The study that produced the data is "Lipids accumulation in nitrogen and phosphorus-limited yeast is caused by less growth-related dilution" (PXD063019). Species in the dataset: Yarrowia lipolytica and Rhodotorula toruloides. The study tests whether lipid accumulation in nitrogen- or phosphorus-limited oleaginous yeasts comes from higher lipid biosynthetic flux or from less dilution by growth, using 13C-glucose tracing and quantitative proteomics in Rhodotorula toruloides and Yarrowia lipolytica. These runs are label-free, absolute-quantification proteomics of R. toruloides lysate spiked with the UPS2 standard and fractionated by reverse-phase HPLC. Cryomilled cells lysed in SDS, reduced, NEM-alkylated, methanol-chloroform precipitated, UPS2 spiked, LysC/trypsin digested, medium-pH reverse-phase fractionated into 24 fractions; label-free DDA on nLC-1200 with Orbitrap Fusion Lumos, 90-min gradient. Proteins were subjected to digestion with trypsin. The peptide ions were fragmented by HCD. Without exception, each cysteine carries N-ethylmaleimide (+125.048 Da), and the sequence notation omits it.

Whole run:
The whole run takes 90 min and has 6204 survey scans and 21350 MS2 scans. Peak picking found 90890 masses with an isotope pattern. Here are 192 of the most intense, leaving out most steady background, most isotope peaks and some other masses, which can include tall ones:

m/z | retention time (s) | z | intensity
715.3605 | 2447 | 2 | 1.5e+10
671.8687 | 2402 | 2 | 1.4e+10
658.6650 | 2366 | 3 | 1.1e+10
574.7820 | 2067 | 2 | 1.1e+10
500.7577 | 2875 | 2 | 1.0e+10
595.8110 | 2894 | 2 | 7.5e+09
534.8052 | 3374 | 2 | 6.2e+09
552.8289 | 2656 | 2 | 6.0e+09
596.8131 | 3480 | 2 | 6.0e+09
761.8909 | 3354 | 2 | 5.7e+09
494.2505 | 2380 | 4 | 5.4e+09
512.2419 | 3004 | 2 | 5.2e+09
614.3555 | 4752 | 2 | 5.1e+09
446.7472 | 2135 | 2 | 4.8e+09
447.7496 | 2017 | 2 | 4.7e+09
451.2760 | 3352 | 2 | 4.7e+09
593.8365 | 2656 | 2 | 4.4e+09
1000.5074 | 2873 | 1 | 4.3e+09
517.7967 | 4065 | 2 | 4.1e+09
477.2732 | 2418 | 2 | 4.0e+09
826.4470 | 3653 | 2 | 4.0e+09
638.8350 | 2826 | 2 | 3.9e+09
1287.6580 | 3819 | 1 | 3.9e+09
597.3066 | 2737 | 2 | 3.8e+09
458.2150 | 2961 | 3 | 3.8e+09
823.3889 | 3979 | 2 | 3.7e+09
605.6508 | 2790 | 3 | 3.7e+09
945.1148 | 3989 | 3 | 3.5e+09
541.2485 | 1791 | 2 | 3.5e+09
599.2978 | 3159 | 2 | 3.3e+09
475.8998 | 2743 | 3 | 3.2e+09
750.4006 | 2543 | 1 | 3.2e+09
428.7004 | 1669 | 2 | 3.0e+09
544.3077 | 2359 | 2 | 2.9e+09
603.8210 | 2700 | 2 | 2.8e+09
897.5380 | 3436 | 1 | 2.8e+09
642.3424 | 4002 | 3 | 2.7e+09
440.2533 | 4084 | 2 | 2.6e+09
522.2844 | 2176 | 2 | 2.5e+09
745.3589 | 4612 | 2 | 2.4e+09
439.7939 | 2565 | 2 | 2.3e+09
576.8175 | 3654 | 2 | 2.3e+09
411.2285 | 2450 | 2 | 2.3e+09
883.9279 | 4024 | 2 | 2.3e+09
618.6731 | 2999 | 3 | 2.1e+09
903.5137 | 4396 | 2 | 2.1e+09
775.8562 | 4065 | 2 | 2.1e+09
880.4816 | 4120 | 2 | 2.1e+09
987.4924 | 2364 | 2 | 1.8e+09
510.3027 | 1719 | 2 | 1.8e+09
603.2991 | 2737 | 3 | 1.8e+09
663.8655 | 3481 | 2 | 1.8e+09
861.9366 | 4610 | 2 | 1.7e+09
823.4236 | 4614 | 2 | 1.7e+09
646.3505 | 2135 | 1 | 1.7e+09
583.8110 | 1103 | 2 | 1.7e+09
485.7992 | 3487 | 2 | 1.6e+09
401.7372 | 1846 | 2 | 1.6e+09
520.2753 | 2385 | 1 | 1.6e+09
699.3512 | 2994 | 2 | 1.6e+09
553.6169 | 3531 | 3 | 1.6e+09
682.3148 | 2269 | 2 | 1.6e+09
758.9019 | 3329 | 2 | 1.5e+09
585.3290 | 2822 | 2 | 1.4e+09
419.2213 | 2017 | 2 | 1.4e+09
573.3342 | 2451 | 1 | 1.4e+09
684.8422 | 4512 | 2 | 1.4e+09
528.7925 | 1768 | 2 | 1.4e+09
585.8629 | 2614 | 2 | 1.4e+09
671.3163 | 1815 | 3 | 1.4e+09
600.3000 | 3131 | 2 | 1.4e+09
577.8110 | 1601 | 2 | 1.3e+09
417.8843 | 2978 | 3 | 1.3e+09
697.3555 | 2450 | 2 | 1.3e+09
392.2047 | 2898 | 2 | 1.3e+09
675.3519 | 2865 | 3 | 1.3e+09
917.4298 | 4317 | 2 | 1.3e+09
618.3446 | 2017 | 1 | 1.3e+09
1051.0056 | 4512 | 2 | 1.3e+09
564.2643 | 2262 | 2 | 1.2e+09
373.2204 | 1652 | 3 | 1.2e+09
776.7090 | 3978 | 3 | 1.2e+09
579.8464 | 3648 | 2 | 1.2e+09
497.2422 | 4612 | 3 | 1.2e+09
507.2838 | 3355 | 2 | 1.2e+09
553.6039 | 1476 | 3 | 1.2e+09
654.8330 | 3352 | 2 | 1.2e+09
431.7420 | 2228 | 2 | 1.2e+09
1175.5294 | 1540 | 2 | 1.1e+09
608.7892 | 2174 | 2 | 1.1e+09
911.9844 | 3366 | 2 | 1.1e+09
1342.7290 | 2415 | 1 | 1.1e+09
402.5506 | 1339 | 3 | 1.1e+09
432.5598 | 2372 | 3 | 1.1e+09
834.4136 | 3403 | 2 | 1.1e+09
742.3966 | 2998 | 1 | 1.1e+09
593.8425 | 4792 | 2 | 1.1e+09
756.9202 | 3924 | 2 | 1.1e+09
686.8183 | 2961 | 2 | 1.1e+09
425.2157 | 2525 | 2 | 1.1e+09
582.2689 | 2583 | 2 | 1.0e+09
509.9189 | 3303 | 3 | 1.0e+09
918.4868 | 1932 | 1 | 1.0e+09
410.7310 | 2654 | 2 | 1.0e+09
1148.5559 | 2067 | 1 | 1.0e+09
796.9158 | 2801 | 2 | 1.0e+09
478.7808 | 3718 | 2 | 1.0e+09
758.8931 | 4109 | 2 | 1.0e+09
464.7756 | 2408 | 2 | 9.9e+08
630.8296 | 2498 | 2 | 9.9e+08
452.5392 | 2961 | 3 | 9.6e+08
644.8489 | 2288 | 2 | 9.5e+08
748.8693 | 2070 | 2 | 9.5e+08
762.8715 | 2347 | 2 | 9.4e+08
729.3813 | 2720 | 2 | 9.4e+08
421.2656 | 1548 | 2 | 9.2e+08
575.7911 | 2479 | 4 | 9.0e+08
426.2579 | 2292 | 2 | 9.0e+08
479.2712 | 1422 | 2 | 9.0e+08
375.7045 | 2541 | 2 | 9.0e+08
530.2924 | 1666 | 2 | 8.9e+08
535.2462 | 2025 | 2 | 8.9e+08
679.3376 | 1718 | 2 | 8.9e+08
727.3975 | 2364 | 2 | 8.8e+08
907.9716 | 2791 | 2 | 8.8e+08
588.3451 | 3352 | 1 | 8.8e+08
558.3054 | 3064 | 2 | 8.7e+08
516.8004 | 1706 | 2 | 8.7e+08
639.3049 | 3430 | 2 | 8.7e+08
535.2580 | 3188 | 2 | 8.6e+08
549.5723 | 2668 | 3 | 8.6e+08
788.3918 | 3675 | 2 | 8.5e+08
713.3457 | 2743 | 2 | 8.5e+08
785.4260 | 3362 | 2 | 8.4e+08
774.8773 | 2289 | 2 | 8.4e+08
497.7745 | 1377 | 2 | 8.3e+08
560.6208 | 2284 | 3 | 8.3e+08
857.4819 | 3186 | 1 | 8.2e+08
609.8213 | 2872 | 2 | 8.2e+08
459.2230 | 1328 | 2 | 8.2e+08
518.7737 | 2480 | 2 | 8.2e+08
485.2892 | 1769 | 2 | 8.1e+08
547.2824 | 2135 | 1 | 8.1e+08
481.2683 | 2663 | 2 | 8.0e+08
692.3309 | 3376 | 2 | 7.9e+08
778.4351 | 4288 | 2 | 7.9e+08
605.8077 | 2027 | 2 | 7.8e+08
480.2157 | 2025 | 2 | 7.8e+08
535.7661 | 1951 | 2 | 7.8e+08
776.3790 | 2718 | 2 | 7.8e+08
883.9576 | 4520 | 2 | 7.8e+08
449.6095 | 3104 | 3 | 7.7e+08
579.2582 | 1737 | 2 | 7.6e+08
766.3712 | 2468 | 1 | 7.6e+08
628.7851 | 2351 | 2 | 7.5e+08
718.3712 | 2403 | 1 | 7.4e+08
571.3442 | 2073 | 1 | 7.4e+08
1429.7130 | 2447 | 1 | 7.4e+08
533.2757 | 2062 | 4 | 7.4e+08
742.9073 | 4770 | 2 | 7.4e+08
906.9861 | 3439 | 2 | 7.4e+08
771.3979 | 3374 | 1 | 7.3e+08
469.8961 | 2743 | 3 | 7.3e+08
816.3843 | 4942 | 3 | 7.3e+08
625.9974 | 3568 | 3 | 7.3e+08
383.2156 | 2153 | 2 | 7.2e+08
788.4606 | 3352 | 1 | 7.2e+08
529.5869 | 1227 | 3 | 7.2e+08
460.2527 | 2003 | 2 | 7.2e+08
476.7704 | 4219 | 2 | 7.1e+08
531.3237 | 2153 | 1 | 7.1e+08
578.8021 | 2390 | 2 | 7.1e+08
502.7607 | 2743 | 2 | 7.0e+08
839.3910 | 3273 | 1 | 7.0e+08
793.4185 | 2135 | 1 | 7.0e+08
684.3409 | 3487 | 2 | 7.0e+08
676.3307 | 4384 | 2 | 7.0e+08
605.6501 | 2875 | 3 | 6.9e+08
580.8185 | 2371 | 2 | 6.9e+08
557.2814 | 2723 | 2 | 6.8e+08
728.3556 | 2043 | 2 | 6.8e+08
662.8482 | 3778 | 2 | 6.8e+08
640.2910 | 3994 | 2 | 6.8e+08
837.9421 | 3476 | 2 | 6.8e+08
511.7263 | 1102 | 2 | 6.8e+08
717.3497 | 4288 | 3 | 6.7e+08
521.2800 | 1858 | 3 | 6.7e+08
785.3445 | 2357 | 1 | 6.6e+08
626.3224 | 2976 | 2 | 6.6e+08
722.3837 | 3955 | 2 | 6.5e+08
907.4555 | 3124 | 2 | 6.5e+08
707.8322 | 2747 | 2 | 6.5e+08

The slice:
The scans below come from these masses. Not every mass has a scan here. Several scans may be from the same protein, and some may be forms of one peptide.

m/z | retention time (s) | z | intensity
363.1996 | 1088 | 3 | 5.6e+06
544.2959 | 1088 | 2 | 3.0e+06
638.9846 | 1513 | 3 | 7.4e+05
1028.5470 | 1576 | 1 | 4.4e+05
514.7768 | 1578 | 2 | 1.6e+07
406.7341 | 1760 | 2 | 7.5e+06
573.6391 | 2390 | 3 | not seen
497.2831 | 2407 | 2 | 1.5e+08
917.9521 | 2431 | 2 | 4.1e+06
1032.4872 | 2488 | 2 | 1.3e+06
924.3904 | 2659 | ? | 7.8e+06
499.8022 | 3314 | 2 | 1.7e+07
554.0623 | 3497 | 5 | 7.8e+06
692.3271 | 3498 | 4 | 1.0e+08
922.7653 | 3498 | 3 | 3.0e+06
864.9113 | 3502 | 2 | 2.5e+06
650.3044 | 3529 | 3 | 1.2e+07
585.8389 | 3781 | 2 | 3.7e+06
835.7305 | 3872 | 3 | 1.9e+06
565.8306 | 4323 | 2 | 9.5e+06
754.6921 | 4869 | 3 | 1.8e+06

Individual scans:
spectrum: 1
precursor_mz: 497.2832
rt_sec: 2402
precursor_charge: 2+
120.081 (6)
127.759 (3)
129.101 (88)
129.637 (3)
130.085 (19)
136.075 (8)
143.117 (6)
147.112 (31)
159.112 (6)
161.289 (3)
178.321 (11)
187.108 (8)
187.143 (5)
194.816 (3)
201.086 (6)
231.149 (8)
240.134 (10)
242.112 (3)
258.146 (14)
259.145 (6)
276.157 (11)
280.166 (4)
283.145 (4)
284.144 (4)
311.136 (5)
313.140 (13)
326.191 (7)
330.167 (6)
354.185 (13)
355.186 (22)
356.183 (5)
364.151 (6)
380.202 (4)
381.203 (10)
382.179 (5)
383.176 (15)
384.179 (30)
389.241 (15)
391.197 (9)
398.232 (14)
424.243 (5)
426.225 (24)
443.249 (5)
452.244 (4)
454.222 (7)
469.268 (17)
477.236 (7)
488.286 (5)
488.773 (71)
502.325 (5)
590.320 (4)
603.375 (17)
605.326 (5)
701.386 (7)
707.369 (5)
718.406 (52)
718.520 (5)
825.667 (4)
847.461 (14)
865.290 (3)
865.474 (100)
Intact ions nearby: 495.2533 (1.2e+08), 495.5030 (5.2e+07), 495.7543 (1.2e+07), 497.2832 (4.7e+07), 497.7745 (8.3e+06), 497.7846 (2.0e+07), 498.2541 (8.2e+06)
Top hit: KFDTLLEK
Match probability: 50%
Next best: KFDTLIEK 50%
Leucine and isoleucine cannot be told apart here.
Source protein: Elongation factor 1-alpha (AAT19DRAFT_12693, A0A2T0AH02)
Labelled peaks for the leading candidate: {"120.081": "Imm-F", "129.101": "y1-H2O", "130.085": "y1-NH3", "147.112": "y1", "258.146": "y2-H2O", "259.145": "b2-NH3", "276.157": "y2", "330.167": "int DTL", "364.151": "int FDT", "389.241": "y3", "391.197": "b3", "443.249": "int DTLL", "477.236": "int FDTL", "488.286": "p-H2O^2", "488.773": "p-NH3^2", "502.325": "y4", "603.375": "y5", "605.326": "b5", "701.386": "b6-NH3", "718.406": "b6", "847.461": "b7", "865.474": "y7"}

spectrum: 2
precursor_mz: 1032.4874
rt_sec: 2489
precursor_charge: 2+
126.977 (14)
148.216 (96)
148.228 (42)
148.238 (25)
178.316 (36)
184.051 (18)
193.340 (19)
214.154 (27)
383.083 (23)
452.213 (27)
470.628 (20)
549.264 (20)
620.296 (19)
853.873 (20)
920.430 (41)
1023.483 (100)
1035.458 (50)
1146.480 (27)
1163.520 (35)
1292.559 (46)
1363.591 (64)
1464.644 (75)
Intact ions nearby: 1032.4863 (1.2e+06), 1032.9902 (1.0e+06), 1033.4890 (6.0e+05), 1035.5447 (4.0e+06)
Top hit: QLSASLTAEQN(deam)GSGVEQESK
Match probability: 90%
Source protein: Serine/threonine-protein phosphatase 2A activator (FGENESH: predicted gene_1.771, A0A0K3C8W0)
Labelled peaks: {"214.154": "a2", "920.430": "y9", "1023.483": "p-H2O^2", "1035.458": "y10", "1146.480": "y11-NH3", "1163.520": "y11", "1292.559": "y12", "1363.591": "y13", "1464.644": "y14"}

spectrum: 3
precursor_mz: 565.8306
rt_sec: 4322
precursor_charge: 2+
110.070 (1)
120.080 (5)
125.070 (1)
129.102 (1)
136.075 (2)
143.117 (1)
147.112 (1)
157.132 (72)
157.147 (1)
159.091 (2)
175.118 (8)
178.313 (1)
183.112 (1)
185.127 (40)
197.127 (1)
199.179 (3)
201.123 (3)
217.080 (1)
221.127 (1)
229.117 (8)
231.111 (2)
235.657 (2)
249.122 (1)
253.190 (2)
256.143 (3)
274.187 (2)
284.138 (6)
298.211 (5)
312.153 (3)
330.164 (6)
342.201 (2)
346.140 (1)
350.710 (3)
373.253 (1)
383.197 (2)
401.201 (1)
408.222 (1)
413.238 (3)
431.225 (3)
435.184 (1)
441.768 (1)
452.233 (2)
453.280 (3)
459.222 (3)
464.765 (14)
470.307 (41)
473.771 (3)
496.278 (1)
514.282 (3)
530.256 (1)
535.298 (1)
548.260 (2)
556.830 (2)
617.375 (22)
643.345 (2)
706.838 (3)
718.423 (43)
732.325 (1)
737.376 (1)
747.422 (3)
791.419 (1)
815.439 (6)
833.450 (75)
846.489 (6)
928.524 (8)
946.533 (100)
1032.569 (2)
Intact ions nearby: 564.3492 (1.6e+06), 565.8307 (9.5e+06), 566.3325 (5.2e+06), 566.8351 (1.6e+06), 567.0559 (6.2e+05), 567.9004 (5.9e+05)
Top hit: AILDTFPVVR
Match probability: 99%
Source protein: BY PROTMAP: gi|342319647|gb|EGU11594.1| Proteophosphoglycan ppg4 [Rhodotorula glutinis ATCC 204091] (FGENESH: predicted gene_6.232, A0A0K3CCH4)
Labelled peaks: {"120.080": "Imm-F", "157.132": "a2", "175.118": "y1", "185.127": "b2", "197.127": "int PV", "201.123": "int LD-CO", "217.080": "int DT", "221.127": "int TF-CO", "229.117": "int LD", "231.111": "int TF-H2O", "249.122": "int TF", "274.187": "y2", "298.211": "b3", "312.153": "int LDT-H2O", "330.164": "int LDT", "342.201": "int ILD", "350.710": "y6-H2O^2", "373.253": "y3", "408.222": "y7-H2O^2", "413.238": "b4", "453.280": "y4-NH3", "464.765": "y8-H2O^2", "470.307": "y4", "473.771": "y8^2", "496.278": "b5-H2O", "514.282": "b5", "556.830": "p-H2O^2", "617.375": "y5", "643.345": "b6-H2O", "718.423": "y6", "815.439": "y7-H2O", "833.450": "y7", "928.524": "y8-H2O", "946.533": "y8"}

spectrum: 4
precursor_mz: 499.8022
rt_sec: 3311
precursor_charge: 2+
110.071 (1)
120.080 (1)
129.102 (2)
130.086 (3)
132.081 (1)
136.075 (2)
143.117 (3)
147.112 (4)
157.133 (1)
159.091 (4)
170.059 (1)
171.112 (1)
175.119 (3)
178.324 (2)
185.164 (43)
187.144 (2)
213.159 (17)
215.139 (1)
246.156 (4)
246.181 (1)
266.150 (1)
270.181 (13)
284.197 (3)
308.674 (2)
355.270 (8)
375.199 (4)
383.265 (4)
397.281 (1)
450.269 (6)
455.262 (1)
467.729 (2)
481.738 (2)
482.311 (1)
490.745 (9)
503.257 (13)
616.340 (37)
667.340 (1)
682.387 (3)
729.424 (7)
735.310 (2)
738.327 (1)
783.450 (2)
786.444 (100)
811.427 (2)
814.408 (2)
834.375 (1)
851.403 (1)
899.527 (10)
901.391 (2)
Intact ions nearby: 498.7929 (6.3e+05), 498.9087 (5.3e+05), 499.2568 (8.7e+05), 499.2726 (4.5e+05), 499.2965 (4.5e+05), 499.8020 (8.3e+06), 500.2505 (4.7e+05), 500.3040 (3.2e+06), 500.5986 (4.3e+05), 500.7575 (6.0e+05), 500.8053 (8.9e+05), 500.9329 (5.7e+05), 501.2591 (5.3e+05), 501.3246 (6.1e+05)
Top hit: VLGILQEAR
Match probability: 99%
Source protein: Tetratricopeptide repeat containing protein (Rt10032_c06g2661, A0A511KGP3)
Labelled peaks: {"143.117": "int LG-CO", "171.112": "int LG", "175.119": "y1", "185.164": "a2", "213.159": "b2", "246.156": "y2", "270.181": "b3", "284.197": "int LGI", "308.674": "y5^2", "355.270": "a4", "375.199": "y3", "383.265": "b4", "397.281": "int LGIL", "450.269": "y8^2", "503.257": "y4", "616.340": "y5", "729.424": "y6", "786.444": "y7", "899.527": "y8"}

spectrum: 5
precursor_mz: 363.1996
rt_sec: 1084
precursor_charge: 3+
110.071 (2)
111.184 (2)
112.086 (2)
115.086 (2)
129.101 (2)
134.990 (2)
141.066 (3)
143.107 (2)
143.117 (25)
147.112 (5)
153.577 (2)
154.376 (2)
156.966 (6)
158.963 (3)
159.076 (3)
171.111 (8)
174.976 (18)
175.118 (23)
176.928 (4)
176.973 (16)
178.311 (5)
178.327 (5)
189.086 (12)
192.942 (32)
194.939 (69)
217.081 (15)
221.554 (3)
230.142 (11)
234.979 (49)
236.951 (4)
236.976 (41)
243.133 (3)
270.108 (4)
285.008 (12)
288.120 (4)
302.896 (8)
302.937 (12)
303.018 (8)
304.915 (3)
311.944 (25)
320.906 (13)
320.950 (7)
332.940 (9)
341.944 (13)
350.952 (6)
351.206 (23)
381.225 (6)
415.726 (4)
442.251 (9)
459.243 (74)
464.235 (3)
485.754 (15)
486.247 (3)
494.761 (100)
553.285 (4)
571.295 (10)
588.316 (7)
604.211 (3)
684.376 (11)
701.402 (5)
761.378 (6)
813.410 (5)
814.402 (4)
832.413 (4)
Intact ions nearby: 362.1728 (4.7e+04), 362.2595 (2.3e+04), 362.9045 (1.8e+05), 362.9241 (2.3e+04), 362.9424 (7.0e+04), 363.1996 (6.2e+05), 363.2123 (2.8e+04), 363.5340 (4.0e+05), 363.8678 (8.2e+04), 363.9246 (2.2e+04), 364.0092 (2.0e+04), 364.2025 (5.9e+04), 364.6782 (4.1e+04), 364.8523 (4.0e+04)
Top hit: VASELEGARR
Match probability: 99%
Source protein: Phosphatidylserine decarboxylase proenzyme 2 (PSD2, A0A2S9ZWU2)
Labelled peaks: {"112.086": "Imm-R-NH3", "141.066": "int AS-H2O", "143.117": "a2", "159.076": "int AS", "171.111": "b2", "175.118": "y1", "189.086": "int SE-CO", "217.081": "int SE", "230.142": "y4^2", "243.133": "int EL", "270.108": "int ASE-H2O", "288.120": "int ASE", "351.206": "y6^2", "415.726": "y7^2", "442.251": "y4-NH3", "459.243": "y8^2", "485.754": "y9-H2O^2", "486.247": "y9-NH3^2", "494.761": "y9^2", "571.295": "y5-NH3", "588.316": "y5", "684.376": "y6-NH3", "701.402": "y6", "813.410": "y7-NH3"}

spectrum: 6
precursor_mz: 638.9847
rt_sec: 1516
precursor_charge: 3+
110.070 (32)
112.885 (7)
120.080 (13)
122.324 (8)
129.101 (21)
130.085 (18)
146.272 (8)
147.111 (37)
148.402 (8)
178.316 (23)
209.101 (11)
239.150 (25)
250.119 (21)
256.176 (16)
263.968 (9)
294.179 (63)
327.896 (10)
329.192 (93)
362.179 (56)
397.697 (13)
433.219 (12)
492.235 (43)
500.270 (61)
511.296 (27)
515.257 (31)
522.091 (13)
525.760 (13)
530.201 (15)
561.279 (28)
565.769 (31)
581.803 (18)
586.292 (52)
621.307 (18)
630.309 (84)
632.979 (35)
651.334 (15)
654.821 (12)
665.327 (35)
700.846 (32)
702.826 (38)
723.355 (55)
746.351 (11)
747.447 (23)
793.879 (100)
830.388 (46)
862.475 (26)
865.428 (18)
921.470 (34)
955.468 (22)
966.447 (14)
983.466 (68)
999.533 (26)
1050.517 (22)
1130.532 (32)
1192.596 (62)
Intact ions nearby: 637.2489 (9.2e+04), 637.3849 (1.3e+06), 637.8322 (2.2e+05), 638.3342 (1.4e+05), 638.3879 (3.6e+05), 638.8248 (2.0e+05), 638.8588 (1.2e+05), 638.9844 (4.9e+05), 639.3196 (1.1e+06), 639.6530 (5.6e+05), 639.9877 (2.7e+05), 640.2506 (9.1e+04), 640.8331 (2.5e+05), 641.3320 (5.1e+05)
Top hit: VRPASPPTDEAAHAADGPR
Match probability: 99%
Source protein: Uncharacterized protein (FGENESH: predicted gene_15.95, A0A0K3CPP4)
Labelled peaks: {"110.070": "Imm-H", "120.080": "b2-NH3^2", "209.101": "int AH", "239.150": "b2-NH3", "256.176": "b2", "329.192": "y3", "362.179": "y7^2", "397.697": "y8^2", "433.219": "y9^2", "511.296": "b5", "515.257": "y5", "525.760": "b10^2", "561.279": "b11^2", "586.292": "y6", "632.979": "p-H2O^3", "665.327": "b13^2", "700.846": "b14^2", "702.826": "y14^2", "723.355": "y7", "746.351": "y15^2", "793.879": "b16^2", "830.388": "y17^2", "865.428": "y9", "921.470": "b9", "1050.517": "b10", "1192.596": "b12"}

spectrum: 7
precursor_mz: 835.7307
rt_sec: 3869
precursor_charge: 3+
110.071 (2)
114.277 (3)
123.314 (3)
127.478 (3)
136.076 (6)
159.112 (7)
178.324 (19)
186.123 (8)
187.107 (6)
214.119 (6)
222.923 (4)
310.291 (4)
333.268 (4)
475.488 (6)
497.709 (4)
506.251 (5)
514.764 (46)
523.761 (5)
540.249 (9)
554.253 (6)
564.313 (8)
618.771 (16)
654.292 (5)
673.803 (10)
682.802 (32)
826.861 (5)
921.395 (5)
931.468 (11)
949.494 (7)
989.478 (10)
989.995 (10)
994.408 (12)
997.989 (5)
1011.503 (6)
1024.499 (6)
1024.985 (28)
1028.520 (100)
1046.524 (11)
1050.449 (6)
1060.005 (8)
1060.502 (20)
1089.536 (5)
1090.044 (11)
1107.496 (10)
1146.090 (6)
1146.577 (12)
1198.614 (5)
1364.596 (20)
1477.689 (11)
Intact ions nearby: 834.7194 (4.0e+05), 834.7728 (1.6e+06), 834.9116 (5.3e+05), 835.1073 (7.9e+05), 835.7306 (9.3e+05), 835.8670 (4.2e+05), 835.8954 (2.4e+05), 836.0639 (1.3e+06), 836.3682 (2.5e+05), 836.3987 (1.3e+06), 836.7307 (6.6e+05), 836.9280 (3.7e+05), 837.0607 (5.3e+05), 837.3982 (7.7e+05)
Top hit: no reliable match

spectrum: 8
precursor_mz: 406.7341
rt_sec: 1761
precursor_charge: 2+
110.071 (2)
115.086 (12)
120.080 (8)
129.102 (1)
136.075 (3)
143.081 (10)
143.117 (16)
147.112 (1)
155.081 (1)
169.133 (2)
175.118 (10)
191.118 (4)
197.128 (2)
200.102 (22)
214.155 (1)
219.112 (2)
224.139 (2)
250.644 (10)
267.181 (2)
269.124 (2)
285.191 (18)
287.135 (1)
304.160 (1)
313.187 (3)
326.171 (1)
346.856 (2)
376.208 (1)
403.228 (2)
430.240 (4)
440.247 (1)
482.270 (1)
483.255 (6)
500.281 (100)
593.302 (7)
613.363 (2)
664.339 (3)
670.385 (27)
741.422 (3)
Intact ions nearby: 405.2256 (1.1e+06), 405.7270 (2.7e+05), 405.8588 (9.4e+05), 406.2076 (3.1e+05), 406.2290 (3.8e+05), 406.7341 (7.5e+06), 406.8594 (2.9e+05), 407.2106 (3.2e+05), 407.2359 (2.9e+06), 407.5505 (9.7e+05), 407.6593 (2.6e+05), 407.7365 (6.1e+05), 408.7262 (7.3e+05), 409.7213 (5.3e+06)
Top hit: AAGIPVER
Match probability: 99%
Source protein: Uncharacterized protein (FGENESH: predicted gene_3.182, A0A0K3CBF9)
Labelled peaks: {"115.086": "a2", "143.081": "b2", "169.133": "int PV-CO", "175.118": "y1", "197.128": "int PV", "200.102": "b3", "250.644": "y4^2", "285.191": "a4", "287.135": "y2-NH3", "304.160": "y2", "313.187": "b4", "326.171": "int PVE", "403.228": "y3", "482.270": "y4-H2O", "483.255": "y4-NH3", "500.281": "y4", "613.363": "y5", "670.385": "y6", "741.422": "y7"}

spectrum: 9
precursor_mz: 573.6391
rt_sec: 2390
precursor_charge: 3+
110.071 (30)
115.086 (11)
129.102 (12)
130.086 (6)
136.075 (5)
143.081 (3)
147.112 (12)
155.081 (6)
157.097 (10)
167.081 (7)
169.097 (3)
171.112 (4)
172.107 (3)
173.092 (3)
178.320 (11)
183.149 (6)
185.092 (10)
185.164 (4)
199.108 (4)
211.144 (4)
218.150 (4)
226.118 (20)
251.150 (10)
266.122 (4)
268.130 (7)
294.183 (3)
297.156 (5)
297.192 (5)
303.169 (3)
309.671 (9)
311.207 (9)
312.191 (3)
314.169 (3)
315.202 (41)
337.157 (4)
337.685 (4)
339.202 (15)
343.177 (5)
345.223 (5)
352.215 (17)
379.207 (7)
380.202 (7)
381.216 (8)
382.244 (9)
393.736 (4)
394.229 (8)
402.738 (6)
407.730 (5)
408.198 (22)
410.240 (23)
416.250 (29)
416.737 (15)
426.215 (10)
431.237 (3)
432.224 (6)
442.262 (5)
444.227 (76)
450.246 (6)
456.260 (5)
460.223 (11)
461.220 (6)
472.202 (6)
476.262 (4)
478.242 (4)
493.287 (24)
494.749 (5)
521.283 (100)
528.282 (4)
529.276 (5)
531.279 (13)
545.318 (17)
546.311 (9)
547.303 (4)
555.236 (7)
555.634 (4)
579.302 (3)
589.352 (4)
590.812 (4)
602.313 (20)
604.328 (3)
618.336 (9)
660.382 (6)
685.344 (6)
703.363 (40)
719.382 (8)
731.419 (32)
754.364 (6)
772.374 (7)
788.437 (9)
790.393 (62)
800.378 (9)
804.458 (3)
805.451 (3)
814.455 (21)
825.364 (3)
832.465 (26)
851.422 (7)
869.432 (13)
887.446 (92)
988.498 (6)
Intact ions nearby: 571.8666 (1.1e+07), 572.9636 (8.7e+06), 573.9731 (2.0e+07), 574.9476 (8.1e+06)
Top hit: AAQHLPLTPSTADTPAK
Match probability: 99%
Source protein: Autophagy-related protein 4 (AAT19DRAFT_13496, A0A2T0AEQ9)
Labelled peaks: {"110.071": "Imm-H", "115.086": "a2", "129.102": "y1-H2O", "130.086": "y1-NH3", "143.081": "b2", "147.112": "y1", "155.081": "int TA-H2O", "157.097": "int PS-CO", "167.081": "int PS-H2O", "169.097": "int PA", "171.112": "int TP-CO", "173.092": "int TA", "183.149": "int LP-CO", "185.092": "int PS", "199.108": "int TP", "211.144": "int LP", "218.150": "y2", "251.150": "int HL", "266.122": "int QH", "294.183": "int PLT-H2O", "297.192": "y3-H2O", "309.671": "b6^2", "312.191": "int PLT", "315.202": "y3", "343.177": "y7-H2O^2", "379.207": "int QHL", "380.202": "a4", "407.730": "b8-H2O^2", "408.198": "b4", "416.250": "y4", "416.737": "b8^2", "444.227": "y9^2", "450.246": "int AQHL", "456.260": "b9-H2O^2", "472.202": "int PSTAD", "476.262": "int QHLP", "493.287": "a5", "494.749": "y10^2", "521.283": "b5", "531.279": "y5", "590.812": "y12-H2O^2", "602.313": "y6", "618.336": "b6", "685.344": "y7-H2O", "703.363": "y7", "731.419": "b7", "790.393": "y8", "814.455": "b8-H2O", "832.465": "b8", "869.432": "y9-H2O", "887.446": "y9", "988.498": "y10"}

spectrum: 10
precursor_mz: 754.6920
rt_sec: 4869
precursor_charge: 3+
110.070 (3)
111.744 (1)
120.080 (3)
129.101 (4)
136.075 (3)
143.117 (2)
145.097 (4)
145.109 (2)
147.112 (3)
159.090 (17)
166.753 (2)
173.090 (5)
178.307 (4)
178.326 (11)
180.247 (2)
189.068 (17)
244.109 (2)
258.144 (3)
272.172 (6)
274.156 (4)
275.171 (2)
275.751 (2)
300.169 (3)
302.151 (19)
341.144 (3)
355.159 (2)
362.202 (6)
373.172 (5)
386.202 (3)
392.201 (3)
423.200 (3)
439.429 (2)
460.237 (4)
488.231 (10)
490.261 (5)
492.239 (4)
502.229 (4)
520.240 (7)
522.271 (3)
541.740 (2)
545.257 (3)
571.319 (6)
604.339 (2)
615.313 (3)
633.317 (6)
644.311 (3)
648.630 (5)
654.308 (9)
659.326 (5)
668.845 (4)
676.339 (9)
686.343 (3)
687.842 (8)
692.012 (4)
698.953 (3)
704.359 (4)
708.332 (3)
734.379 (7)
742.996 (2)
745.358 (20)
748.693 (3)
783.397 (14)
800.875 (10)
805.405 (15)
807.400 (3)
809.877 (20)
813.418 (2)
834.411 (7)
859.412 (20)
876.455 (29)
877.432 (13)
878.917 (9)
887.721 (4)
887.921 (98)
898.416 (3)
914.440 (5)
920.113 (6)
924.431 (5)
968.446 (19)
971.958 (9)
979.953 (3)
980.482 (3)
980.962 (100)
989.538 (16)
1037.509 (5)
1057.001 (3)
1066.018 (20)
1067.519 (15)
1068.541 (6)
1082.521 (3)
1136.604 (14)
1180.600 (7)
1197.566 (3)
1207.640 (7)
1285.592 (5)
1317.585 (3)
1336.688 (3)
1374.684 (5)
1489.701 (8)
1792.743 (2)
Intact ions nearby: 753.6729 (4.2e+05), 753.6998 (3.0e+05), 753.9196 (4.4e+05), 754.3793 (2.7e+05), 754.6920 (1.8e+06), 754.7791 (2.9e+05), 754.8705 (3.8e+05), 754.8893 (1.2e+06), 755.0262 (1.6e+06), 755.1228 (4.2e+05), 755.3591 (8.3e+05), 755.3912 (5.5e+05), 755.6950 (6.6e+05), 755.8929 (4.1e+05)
Top hit: MGIWGVEN(deam)GHLVYEWGASQK
Match probability: 99%
Source protein: Serine/threonine-protein phosphatase 2A activator (FGENESH: predicted gene_1.771, A0A0K3C8W0)
Labelled peaks: {"110.070": "Imm-H", "129.101": "y1-H2O", "136.075": "Imm-Y", "147.112": "y1", "159.090": "Imm-W", "173.090": "y3-NH3^2", "189.068": "b2", "244.109": "int WG", "258.144": "y2-NH3", "274.156": "a3", "275.171": "y2", "300.169": "int IW", "302.151": "b3", "362.202": "y3", "423.200": "int N(deam)GHL", "460.237": "a4", "488.231": "b4", "490.261": "y5", "541.740": "b10^2", "545.257": "b5", "644.311": "b6", "654.308": "y17^3", "659.326": "y11^2", "676.339": "y6", "687.842": "y12^2", "745.358": "y13^2", "748.693": "p-H2O^3", "800.875": "y14-H2O^2", "809.877": "y14^2", "859.412": "y15^2", "878.917": "y16-H2O^2", "887.921": "y16^2", "968.446": "y8", "971.958": "y17-H2O^2", "980.962": "y17^2", "1037.509": "y18^2", "1057.001": "y19-H2O^2", "1066.018": "y19^2", "1067.519": "y9", "1180.600": "y10", "1374.684": "y12", "1489.701": "y13"}

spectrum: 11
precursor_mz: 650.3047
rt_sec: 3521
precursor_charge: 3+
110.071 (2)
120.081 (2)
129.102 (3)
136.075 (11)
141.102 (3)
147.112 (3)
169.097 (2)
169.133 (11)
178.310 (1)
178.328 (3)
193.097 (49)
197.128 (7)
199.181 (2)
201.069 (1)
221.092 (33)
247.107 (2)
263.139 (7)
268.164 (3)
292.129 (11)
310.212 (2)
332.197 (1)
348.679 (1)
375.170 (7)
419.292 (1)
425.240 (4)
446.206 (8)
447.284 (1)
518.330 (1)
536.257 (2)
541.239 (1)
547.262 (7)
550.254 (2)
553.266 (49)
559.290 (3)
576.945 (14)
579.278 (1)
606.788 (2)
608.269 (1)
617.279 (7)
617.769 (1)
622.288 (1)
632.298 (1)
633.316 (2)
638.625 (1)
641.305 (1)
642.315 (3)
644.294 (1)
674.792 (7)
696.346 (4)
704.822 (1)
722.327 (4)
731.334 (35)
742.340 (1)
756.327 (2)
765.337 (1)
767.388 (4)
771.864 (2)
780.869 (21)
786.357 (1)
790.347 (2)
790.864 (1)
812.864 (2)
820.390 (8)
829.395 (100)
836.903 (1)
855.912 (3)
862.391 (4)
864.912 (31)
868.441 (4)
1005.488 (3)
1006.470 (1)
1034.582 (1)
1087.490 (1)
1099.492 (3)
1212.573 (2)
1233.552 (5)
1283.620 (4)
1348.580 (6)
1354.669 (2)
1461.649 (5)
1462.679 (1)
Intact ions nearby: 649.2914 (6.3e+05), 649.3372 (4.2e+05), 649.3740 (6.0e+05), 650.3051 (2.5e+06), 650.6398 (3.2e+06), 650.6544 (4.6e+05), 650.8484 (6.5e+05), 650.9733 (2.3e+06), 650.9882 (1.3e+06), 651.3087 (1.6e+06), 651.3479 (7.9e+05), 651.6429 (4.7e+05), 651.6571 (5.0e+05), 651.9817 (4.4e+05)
Top hit: GYAPVLDCHTAHIACK
Match probability: 99%
Source protein: Elongation factor 1-alpha (AAT19DRAFT_12693, A0A2T0AH02)
Labelled peaks: {"110.071": "Imm-H", "129.102": "y1-H2O", "136.075": "Imm-Y", "141.102": "int AP-CO", "147.112": "y1", "169.097": "int AP", "169.133": "int PV-CO", "193.097": "a2", "197.128": "int PV", "221.092": "b2", "268.164": "int APV", "292.129": "b3", "310.212": "int PVL", "348.679": "y5^2", "375.170": "y2", "425.240": "int PVLD", "446.206": "y3", "541.239": "b9^2", "553.266": "y13^3", "559.290": "y4", "576.945": "y14^3", "608.269": "y9-H2O^2", "617.279": "y9^2", "644.294": "p-H2O^3", "674.792": "y10^2", "696.346": "y5", "722.327": "y11-H2O^2", "731.334": "y11^2", "767.388": "y6", "771.864": "y12-H2O^2", "780.869": "y12^2", "820.390": "y13-H2O^2", "829.395": "y13^2", "855.912": "y14-H2O^2", "864.912": "y14^2", "868.441": "y7", "1005.488": "y8", "1233.552": "y9", "1348.580": "y10", "1461.649": "y11"}

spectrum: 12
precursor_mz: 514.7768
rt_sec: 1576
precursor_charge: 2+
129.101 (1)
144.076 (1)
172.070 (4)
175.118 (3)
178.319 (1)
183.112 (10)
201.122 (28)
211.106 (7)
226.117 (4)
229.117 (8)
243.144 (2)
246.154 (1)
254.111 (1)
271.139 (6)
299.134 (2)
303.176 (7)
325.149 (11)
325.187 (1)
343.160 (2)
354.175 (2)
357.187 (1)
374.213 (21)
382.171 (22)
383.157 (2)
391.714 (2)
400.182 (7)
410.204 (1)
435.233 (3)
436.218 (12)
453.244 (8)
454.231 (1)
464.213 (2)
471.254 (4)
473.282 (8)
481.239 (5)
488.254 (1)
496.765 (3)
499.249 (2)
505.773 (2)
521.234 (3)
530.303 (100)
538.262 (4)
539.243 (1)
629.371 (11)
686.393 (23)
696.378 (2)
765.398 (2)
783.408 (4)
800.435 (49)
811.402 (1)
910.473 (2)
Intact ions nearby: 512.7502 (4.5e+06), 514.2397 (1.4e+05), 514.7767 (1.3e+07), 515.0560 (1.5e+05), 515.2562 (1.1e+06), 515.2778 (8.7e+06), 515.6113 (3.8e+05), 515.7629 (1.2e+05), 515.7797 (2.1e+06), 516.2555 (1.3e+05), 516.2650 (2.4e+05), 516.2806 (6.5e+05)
Top hit: EVNGVGVAGAR
Match probability: 99%
Source protein: histone acetyltransferase (Rt10032_c04g2047, A0A511KCD1)
Labelled peaks: {"144.076": "int NG-CO", "172.070": "int NG", "175.118": "y1", "201.122": "a2", "211.106": "b2-H2O", "229.117": "b2", "246.154": "y2", "271.139": "int VNG", "303.176": "y3", "325.149": "b3-H2O", "343.160": "b3", "357.187": "y4-NH3", "374.213": "y4", "382.171": "b4-H2O", "383.157": "b4-NH3", "400.182": "b4", "471.254": "a5", "473.282": "y5", "481.239": "b5-H2O", "499.249": "b5", "505.773": "p-H2O^2", "530.303": "y6", "538.262": "b6-H2O", "539.243": "b6-NH3", "629.371": "y7", "686.393": "y8", "800.435": "y9"}

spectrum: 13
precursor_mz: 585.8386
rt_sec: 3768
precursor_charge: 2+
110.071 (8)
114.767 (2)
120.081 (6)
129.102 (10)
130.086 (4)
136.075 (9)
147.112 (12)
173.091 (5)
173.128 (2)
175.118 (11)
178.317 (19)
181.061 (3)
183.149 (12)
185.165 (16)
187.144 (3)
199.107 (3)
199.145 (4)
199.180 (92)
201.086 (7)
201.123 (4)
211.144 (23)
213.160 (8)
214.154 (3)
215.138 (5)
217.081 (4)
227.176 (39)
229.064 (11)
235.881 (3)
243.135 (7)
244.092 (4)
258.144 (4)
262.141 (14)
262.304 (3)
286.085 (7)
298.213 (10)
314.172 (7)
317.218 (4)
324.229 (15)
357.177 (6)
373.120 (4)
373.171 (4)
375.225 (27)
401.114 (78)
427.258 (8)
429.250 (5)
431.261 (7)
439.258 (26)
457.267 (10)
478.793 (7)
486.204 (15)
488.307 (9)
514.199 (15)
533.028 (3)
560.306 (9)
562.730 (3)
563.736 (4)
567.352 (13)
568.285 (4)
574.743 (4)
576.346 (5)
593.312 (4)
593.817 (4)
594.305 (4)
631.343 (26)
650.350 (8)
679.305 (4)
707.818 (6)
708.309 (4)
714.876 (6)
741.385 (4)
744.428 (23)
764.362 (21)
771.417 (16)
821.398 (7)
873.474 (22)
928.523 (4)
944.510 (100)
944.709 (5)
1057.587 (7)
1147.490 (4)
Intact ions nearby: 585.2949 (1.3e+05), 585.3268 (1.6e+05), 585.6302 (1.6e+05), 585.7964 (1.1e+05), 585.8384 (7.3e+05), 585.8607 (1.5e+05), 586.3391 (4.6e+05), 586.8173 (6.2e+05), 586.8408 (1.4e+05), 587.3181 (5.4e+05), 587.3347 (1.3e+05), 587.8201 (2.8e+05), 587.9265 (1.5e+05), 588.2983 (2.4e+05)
Top hit: LIAEIAENLGK
Match probability: 99%
Source protein: FGENESH: predicted gene_3.426 protein (FGENESH: predicted gene_3.426, A0A0K3C8P9)
Labelled peaks: {"129.102": "y1-H2O", "130.086": "y1-NH3", "147.112": "y1", "199.180": "a2", "227.176": "b2", "298.213": "b3", "314.172": "int IAE", "317.218": "y3", "357.177": "int ENL", "427.258": "b4", "431.261": "y4", "560.306": "y5", "631.343": "y6", "744.428": "y7", "873.474": "y8", "944.510": "y9", "1057.587": "y10"}

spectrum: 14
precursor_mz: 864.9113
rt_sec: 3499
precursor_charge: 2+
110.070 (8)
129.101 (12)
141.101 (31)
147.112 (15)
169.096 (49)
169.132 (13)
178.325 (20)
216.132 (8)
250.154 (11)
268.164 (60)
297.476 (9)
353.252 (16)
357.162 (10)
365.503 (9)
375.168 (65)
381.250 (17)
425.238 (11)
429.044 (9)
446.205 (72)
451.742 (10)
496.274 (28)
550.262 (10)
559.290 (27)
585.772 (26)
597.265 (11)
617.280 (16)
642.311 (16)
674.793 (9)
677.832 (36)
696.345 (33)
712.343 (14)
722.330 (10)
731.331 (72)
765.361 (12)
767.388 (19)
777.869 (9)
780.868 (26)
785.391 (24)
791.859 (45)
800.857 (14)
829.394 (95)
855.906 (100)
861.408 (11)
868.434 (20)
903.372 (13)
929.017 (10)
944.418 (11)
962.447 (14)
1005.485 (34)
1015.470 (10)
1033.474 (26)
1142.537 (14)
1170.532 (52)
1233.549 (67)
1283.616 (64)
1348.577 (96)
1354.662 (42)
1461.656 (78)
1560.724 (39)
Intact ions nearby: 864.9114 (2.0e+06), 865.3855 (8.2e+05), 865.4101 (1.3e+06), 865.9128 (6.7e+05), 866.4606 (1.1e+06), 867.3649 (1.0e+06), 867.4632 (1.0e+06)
Against scan 11, the neutral mass is about 220.08 Da lighter. Shared peaks include that scan's y9, y9^2, y10, y10^2, y11, y11^2, y12^2 and y13^2.
Top hit: APVLDCHTAHIACK
Match probability: 99%
Source protein: Elongation factor 1-alpha (AAT19DRAFT_12693, A0A2T0AH02)
Labelled peaks: {"110.070": "Imm-H", "129.101": "y1-H2O", "141.101": "a2", "147.112": "y1", "169.096": "b2", "250.154": "b3-H2O", "268.164": "b3", "353.252": "a4", "375.168": "y2", "381.250": "b4", "425.238": "int PVLD", "446.205": "y3", "496.274": "b5", "559.290": "y4", "585.772": "b10^2", "617.280": "y9^2", "642.311": "b11^2", "674.793": "y10^2", "677.832": "b12^2", "696.345": "y5", "722.330": "y11-H2O^2", "731.331": "y11^2", "767.388": "y6", "780.868": "y12^2", "791.859": "b13^2", "829.394": "y13^2", "855.906": "p-H2O^2", "868.434": "y7", "944.418": "b8-H2O", "962.447": "b8", "1005.485": "y8", "1015.470": "b9-H2O", "1033.474": "b9", "1142.537": "a10", "1170.532": "b10", "1233.549": "y9", "1283.616": "b11", "1348.577": "y10", "1354.662": "b12", "1461.656": "y11", "1560.724": "y12"}

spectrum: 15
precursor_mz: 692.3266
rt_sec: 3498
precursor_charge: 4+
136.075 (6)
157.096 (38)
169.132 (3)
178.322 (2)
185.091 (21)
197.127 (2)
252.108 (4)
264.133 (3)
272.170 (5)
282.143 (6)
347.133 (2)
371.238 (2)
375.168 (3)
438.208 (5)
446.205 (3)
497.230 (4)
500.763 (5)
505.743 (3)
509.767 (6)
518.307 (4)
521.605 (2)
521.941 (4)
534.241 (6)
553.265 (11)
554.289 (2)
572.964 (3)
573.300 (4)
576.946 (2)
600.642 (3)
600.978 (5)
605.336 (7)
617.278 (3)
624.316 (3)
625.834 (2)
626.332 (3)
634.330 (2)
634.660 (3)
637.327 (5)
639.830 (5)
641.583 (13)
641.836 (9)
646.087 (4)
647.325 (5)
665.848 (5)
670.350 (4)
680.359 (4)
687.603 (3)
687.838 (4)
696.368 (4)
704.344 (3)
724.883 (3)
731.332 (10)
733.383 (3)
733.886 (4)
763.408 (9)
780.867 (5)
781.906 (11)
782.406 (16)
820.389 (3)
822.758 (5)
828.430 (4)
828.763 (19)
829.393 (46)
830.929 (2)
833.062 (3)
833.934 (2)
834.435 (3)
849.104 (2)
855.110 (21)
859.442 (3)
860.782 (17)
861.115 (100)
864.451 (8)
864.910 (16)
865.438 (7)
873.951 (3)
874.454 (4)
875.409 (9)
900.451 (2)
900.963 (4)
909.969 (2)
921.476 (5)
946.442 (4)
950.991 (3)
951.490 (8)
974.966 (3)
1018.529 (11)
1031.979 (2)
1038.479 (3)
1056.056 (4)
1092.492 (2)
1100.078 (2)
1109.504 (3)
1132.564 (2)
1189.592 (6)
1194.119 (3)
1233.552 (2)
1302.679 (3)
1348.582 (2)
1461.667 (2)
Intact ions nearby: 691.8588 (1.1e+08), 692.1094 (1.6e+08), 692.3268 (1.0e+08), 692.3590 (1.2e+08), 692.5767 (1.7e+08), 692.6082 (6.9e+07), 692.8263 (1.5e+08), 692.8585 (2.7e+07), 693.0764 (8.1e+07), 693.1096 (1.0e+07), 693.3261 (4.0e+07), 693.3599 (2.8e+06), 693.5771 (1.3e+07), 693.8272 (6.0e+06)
Against scan 11, this peptide measures about 817.39 Da heavier. Recurring here: that scan's y10, y11, y11^2, y12^2, y13^2, y13^3, y14^2 and y14^3. Moved by the same mass: that scan's b2 to 1038.479 (b10 here), b3 to 1109.504 (b11 here).
Top hit: NHPGQIGNGYAPVLDCHTAHIACK
Match probability: 99%
Source protein: Elongation factor 1-alpha (AAT19DRAFT_12693, A0A2T0AH02)
Labelled peaks: {"136.075": "Imm-Y", "252.108": "b2", "375.168": "y2", "438.208": "b9^2", "446.205": "y3", "534.241": "b5", "553.265": "y13^3", "576.946": "y14^3", "617.278": "y9^2", "647.325": "b6", "704.344": "b7", "731.332": "y11^2", "780.867": "y12^2", "820.389": "y13-H2O^2", "829.393": "y13^2", "864.910": "y14^2", "875.409": "b9", "946.442": "y15^2", "1031.979": "y17^2", "1038.479": "b10", "1092.492": "b11-NH3", "1109.504": "b11", "1233.552": "y9", "1348.582": "y10", "1461.667": "y11"}

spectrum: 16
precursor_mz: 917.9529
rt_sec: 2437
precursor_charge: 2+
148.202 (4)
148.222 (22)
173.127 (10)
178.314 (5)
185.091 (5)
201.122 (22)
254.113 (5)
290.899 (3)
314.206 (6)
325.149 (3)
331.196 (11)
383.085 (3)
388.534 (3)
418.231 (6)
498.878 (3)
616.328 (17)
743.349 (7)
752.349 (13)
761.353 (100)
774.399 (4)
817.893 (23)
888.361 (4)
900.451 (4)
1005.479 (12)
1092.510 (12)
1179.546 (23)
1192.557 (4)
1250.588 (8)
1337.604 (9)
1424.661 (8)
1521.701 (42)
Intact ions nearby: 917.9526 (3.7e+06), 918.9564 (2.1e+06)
Top hit: SLLPSSASSSGSGTPTSPSK
Match probability: 99%
Source protein: FGENESH: predicted gene_3.426 protein (FGENESH: predicted gene_3.426, A0A0K3C8P9)
Labelled peaks: {"173.127": "a2", "185.091": "int PS", "201.122": "b2", "314.206": "b3", "331.196": "y3", "418.231": "y4", "616.328": "y6", "752.349": "y17-H2O^2", "761.353": "y17^2", "774.399": "y8", "817.893": "y18^2", "900.451": "y10-H2O", "1005.479": "y11", "1092.510": "y12", "1179.546": "y13", "1250.588": "y14", "1337.604": "y15", "1424.661": "y16", "1521.701": "y17"}

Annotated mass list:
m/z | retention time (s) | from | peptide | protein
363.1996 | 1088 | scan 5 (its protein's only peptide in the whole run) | VASELEGARR | PSD2 (rests on one peptide)
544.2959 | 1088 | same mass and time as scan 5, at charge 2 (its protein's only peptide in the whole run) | VASELEGARR | PSD2 (rests on one peptide)
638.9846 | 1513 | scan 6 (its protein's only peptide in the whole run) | VRPASPPTDEAAHAADGPR | Uncharacterized protein (A0A0K3CPP4) (rests on one peptide)
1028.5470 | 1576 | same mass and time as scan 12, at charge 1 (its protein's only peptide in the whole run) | EVNGVGVAGAR | histone acetyltransferase (A0A511KCD1) (rests on one peptide)
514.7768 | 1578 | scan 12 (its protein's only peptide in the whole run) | EVNGVGVAGAR | histone acetyltransferase (A0A511KCD1) (rests on one peptide)
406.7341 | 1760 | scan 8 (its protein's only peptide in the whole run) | AAGIPVER | Uncharacterized protein (A0A0K3CBF9) (rests on one peptide)
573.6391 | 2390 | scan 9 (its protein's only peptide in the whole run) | AAQHLPLTPSTADTPAK | Autophagy-related protein 4 (A0A2T0AEQ9) (rests on one peptide)
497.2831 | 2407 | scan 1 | KFDTLLEK (I or L uncertain) | Elongation factor 1-alpha (A0A2T0AH02)
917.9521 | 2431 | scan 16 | SLLPSSASSSGSGTPTSPSK | FGENESH: predicted gene_3.426 protein (A0A0K3C8P9)
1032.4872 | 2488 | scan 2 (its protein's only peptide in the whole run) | QLSASLTAEQN(deam)GSGVEQESK | Serine/threonine-protein phosphatase 2A activator (A0A0K3C8W0) (rests on one peptide)
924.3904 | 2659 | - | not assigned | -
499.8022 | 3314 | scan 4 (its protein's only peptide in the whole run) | VLGILQEAR | Tetratricopeptide repeat containing protein (A0A511KGP3) (rests on one peptide)
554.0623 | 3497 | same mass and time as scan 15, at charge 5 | NHPGQIGNGYAPVLDCHTAHIACK | Elongation factor 1-alpha (A0A2T0AH02)
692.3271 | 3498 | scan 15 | NHPGQIGNGYAPVLDCHTAHIACK | Elongation factor 1-alpha (A0A2T0AH02)
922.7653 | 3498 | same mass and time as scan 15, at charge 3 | NHPGQIGNGYAPVLDCHTAHIACK | Elongation factor 1-alpha (A0A2T0AH02)
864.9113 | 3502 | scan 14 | APVLDCHTAHIACK | Elongation factor 1-alpha (A0A2T0AH02)
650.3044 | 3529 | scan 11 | GYAPVLDCHTAHIACK | Elongation factor 1-alpha (A0A2T0AH02)
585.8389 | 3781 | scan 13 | LIAEIAENLGK | FGENESH: predicted gene_3.426 protein (A0A0K3C8P9)
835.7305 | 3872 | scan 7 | not assigned | -
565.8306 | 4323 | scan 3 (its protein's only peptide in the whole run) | AILDTFPVVR | BY PROTMAP: gi|342319647|gb|EGU11594.1| Proteophosphoglycan ppg4 [Rhodotorula glutinis ATCC 204091] (A0A0K3CCH4) (rests on one peptide)
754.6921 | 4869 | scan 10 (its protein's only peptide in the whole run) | MGIWGVEN(deam)GHLVYEWGASQK | Serine/threonine-protein phosphatase 2A activator (A0A0K3C8W0) (rests on one peptide)

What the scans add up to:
- Scans 1, 11, 14 and 15: 4 peptides of Elongation factor 1-alpha (AAT19DRAFT_12693, A0A2T0AH02). These scans cover residues 346-376 of its 461 residues.
- Scans 2 and 10: 2 peptides of Serine/threonine-protein phosphatase 2A activator (FGENESH: predicted gene_1.771, A0A0K3C8W0). These scans cover residues 74-93 and 198-217 of its 417 residues.
- Scans 13 and 16: 2 peptides of FGENESH: predicted gene_3.426 protein (FGENESH: predicted gene_3.426, A0A0K3C8P9). These scans cover residues 16-26 and 120-139 of its 329 residues.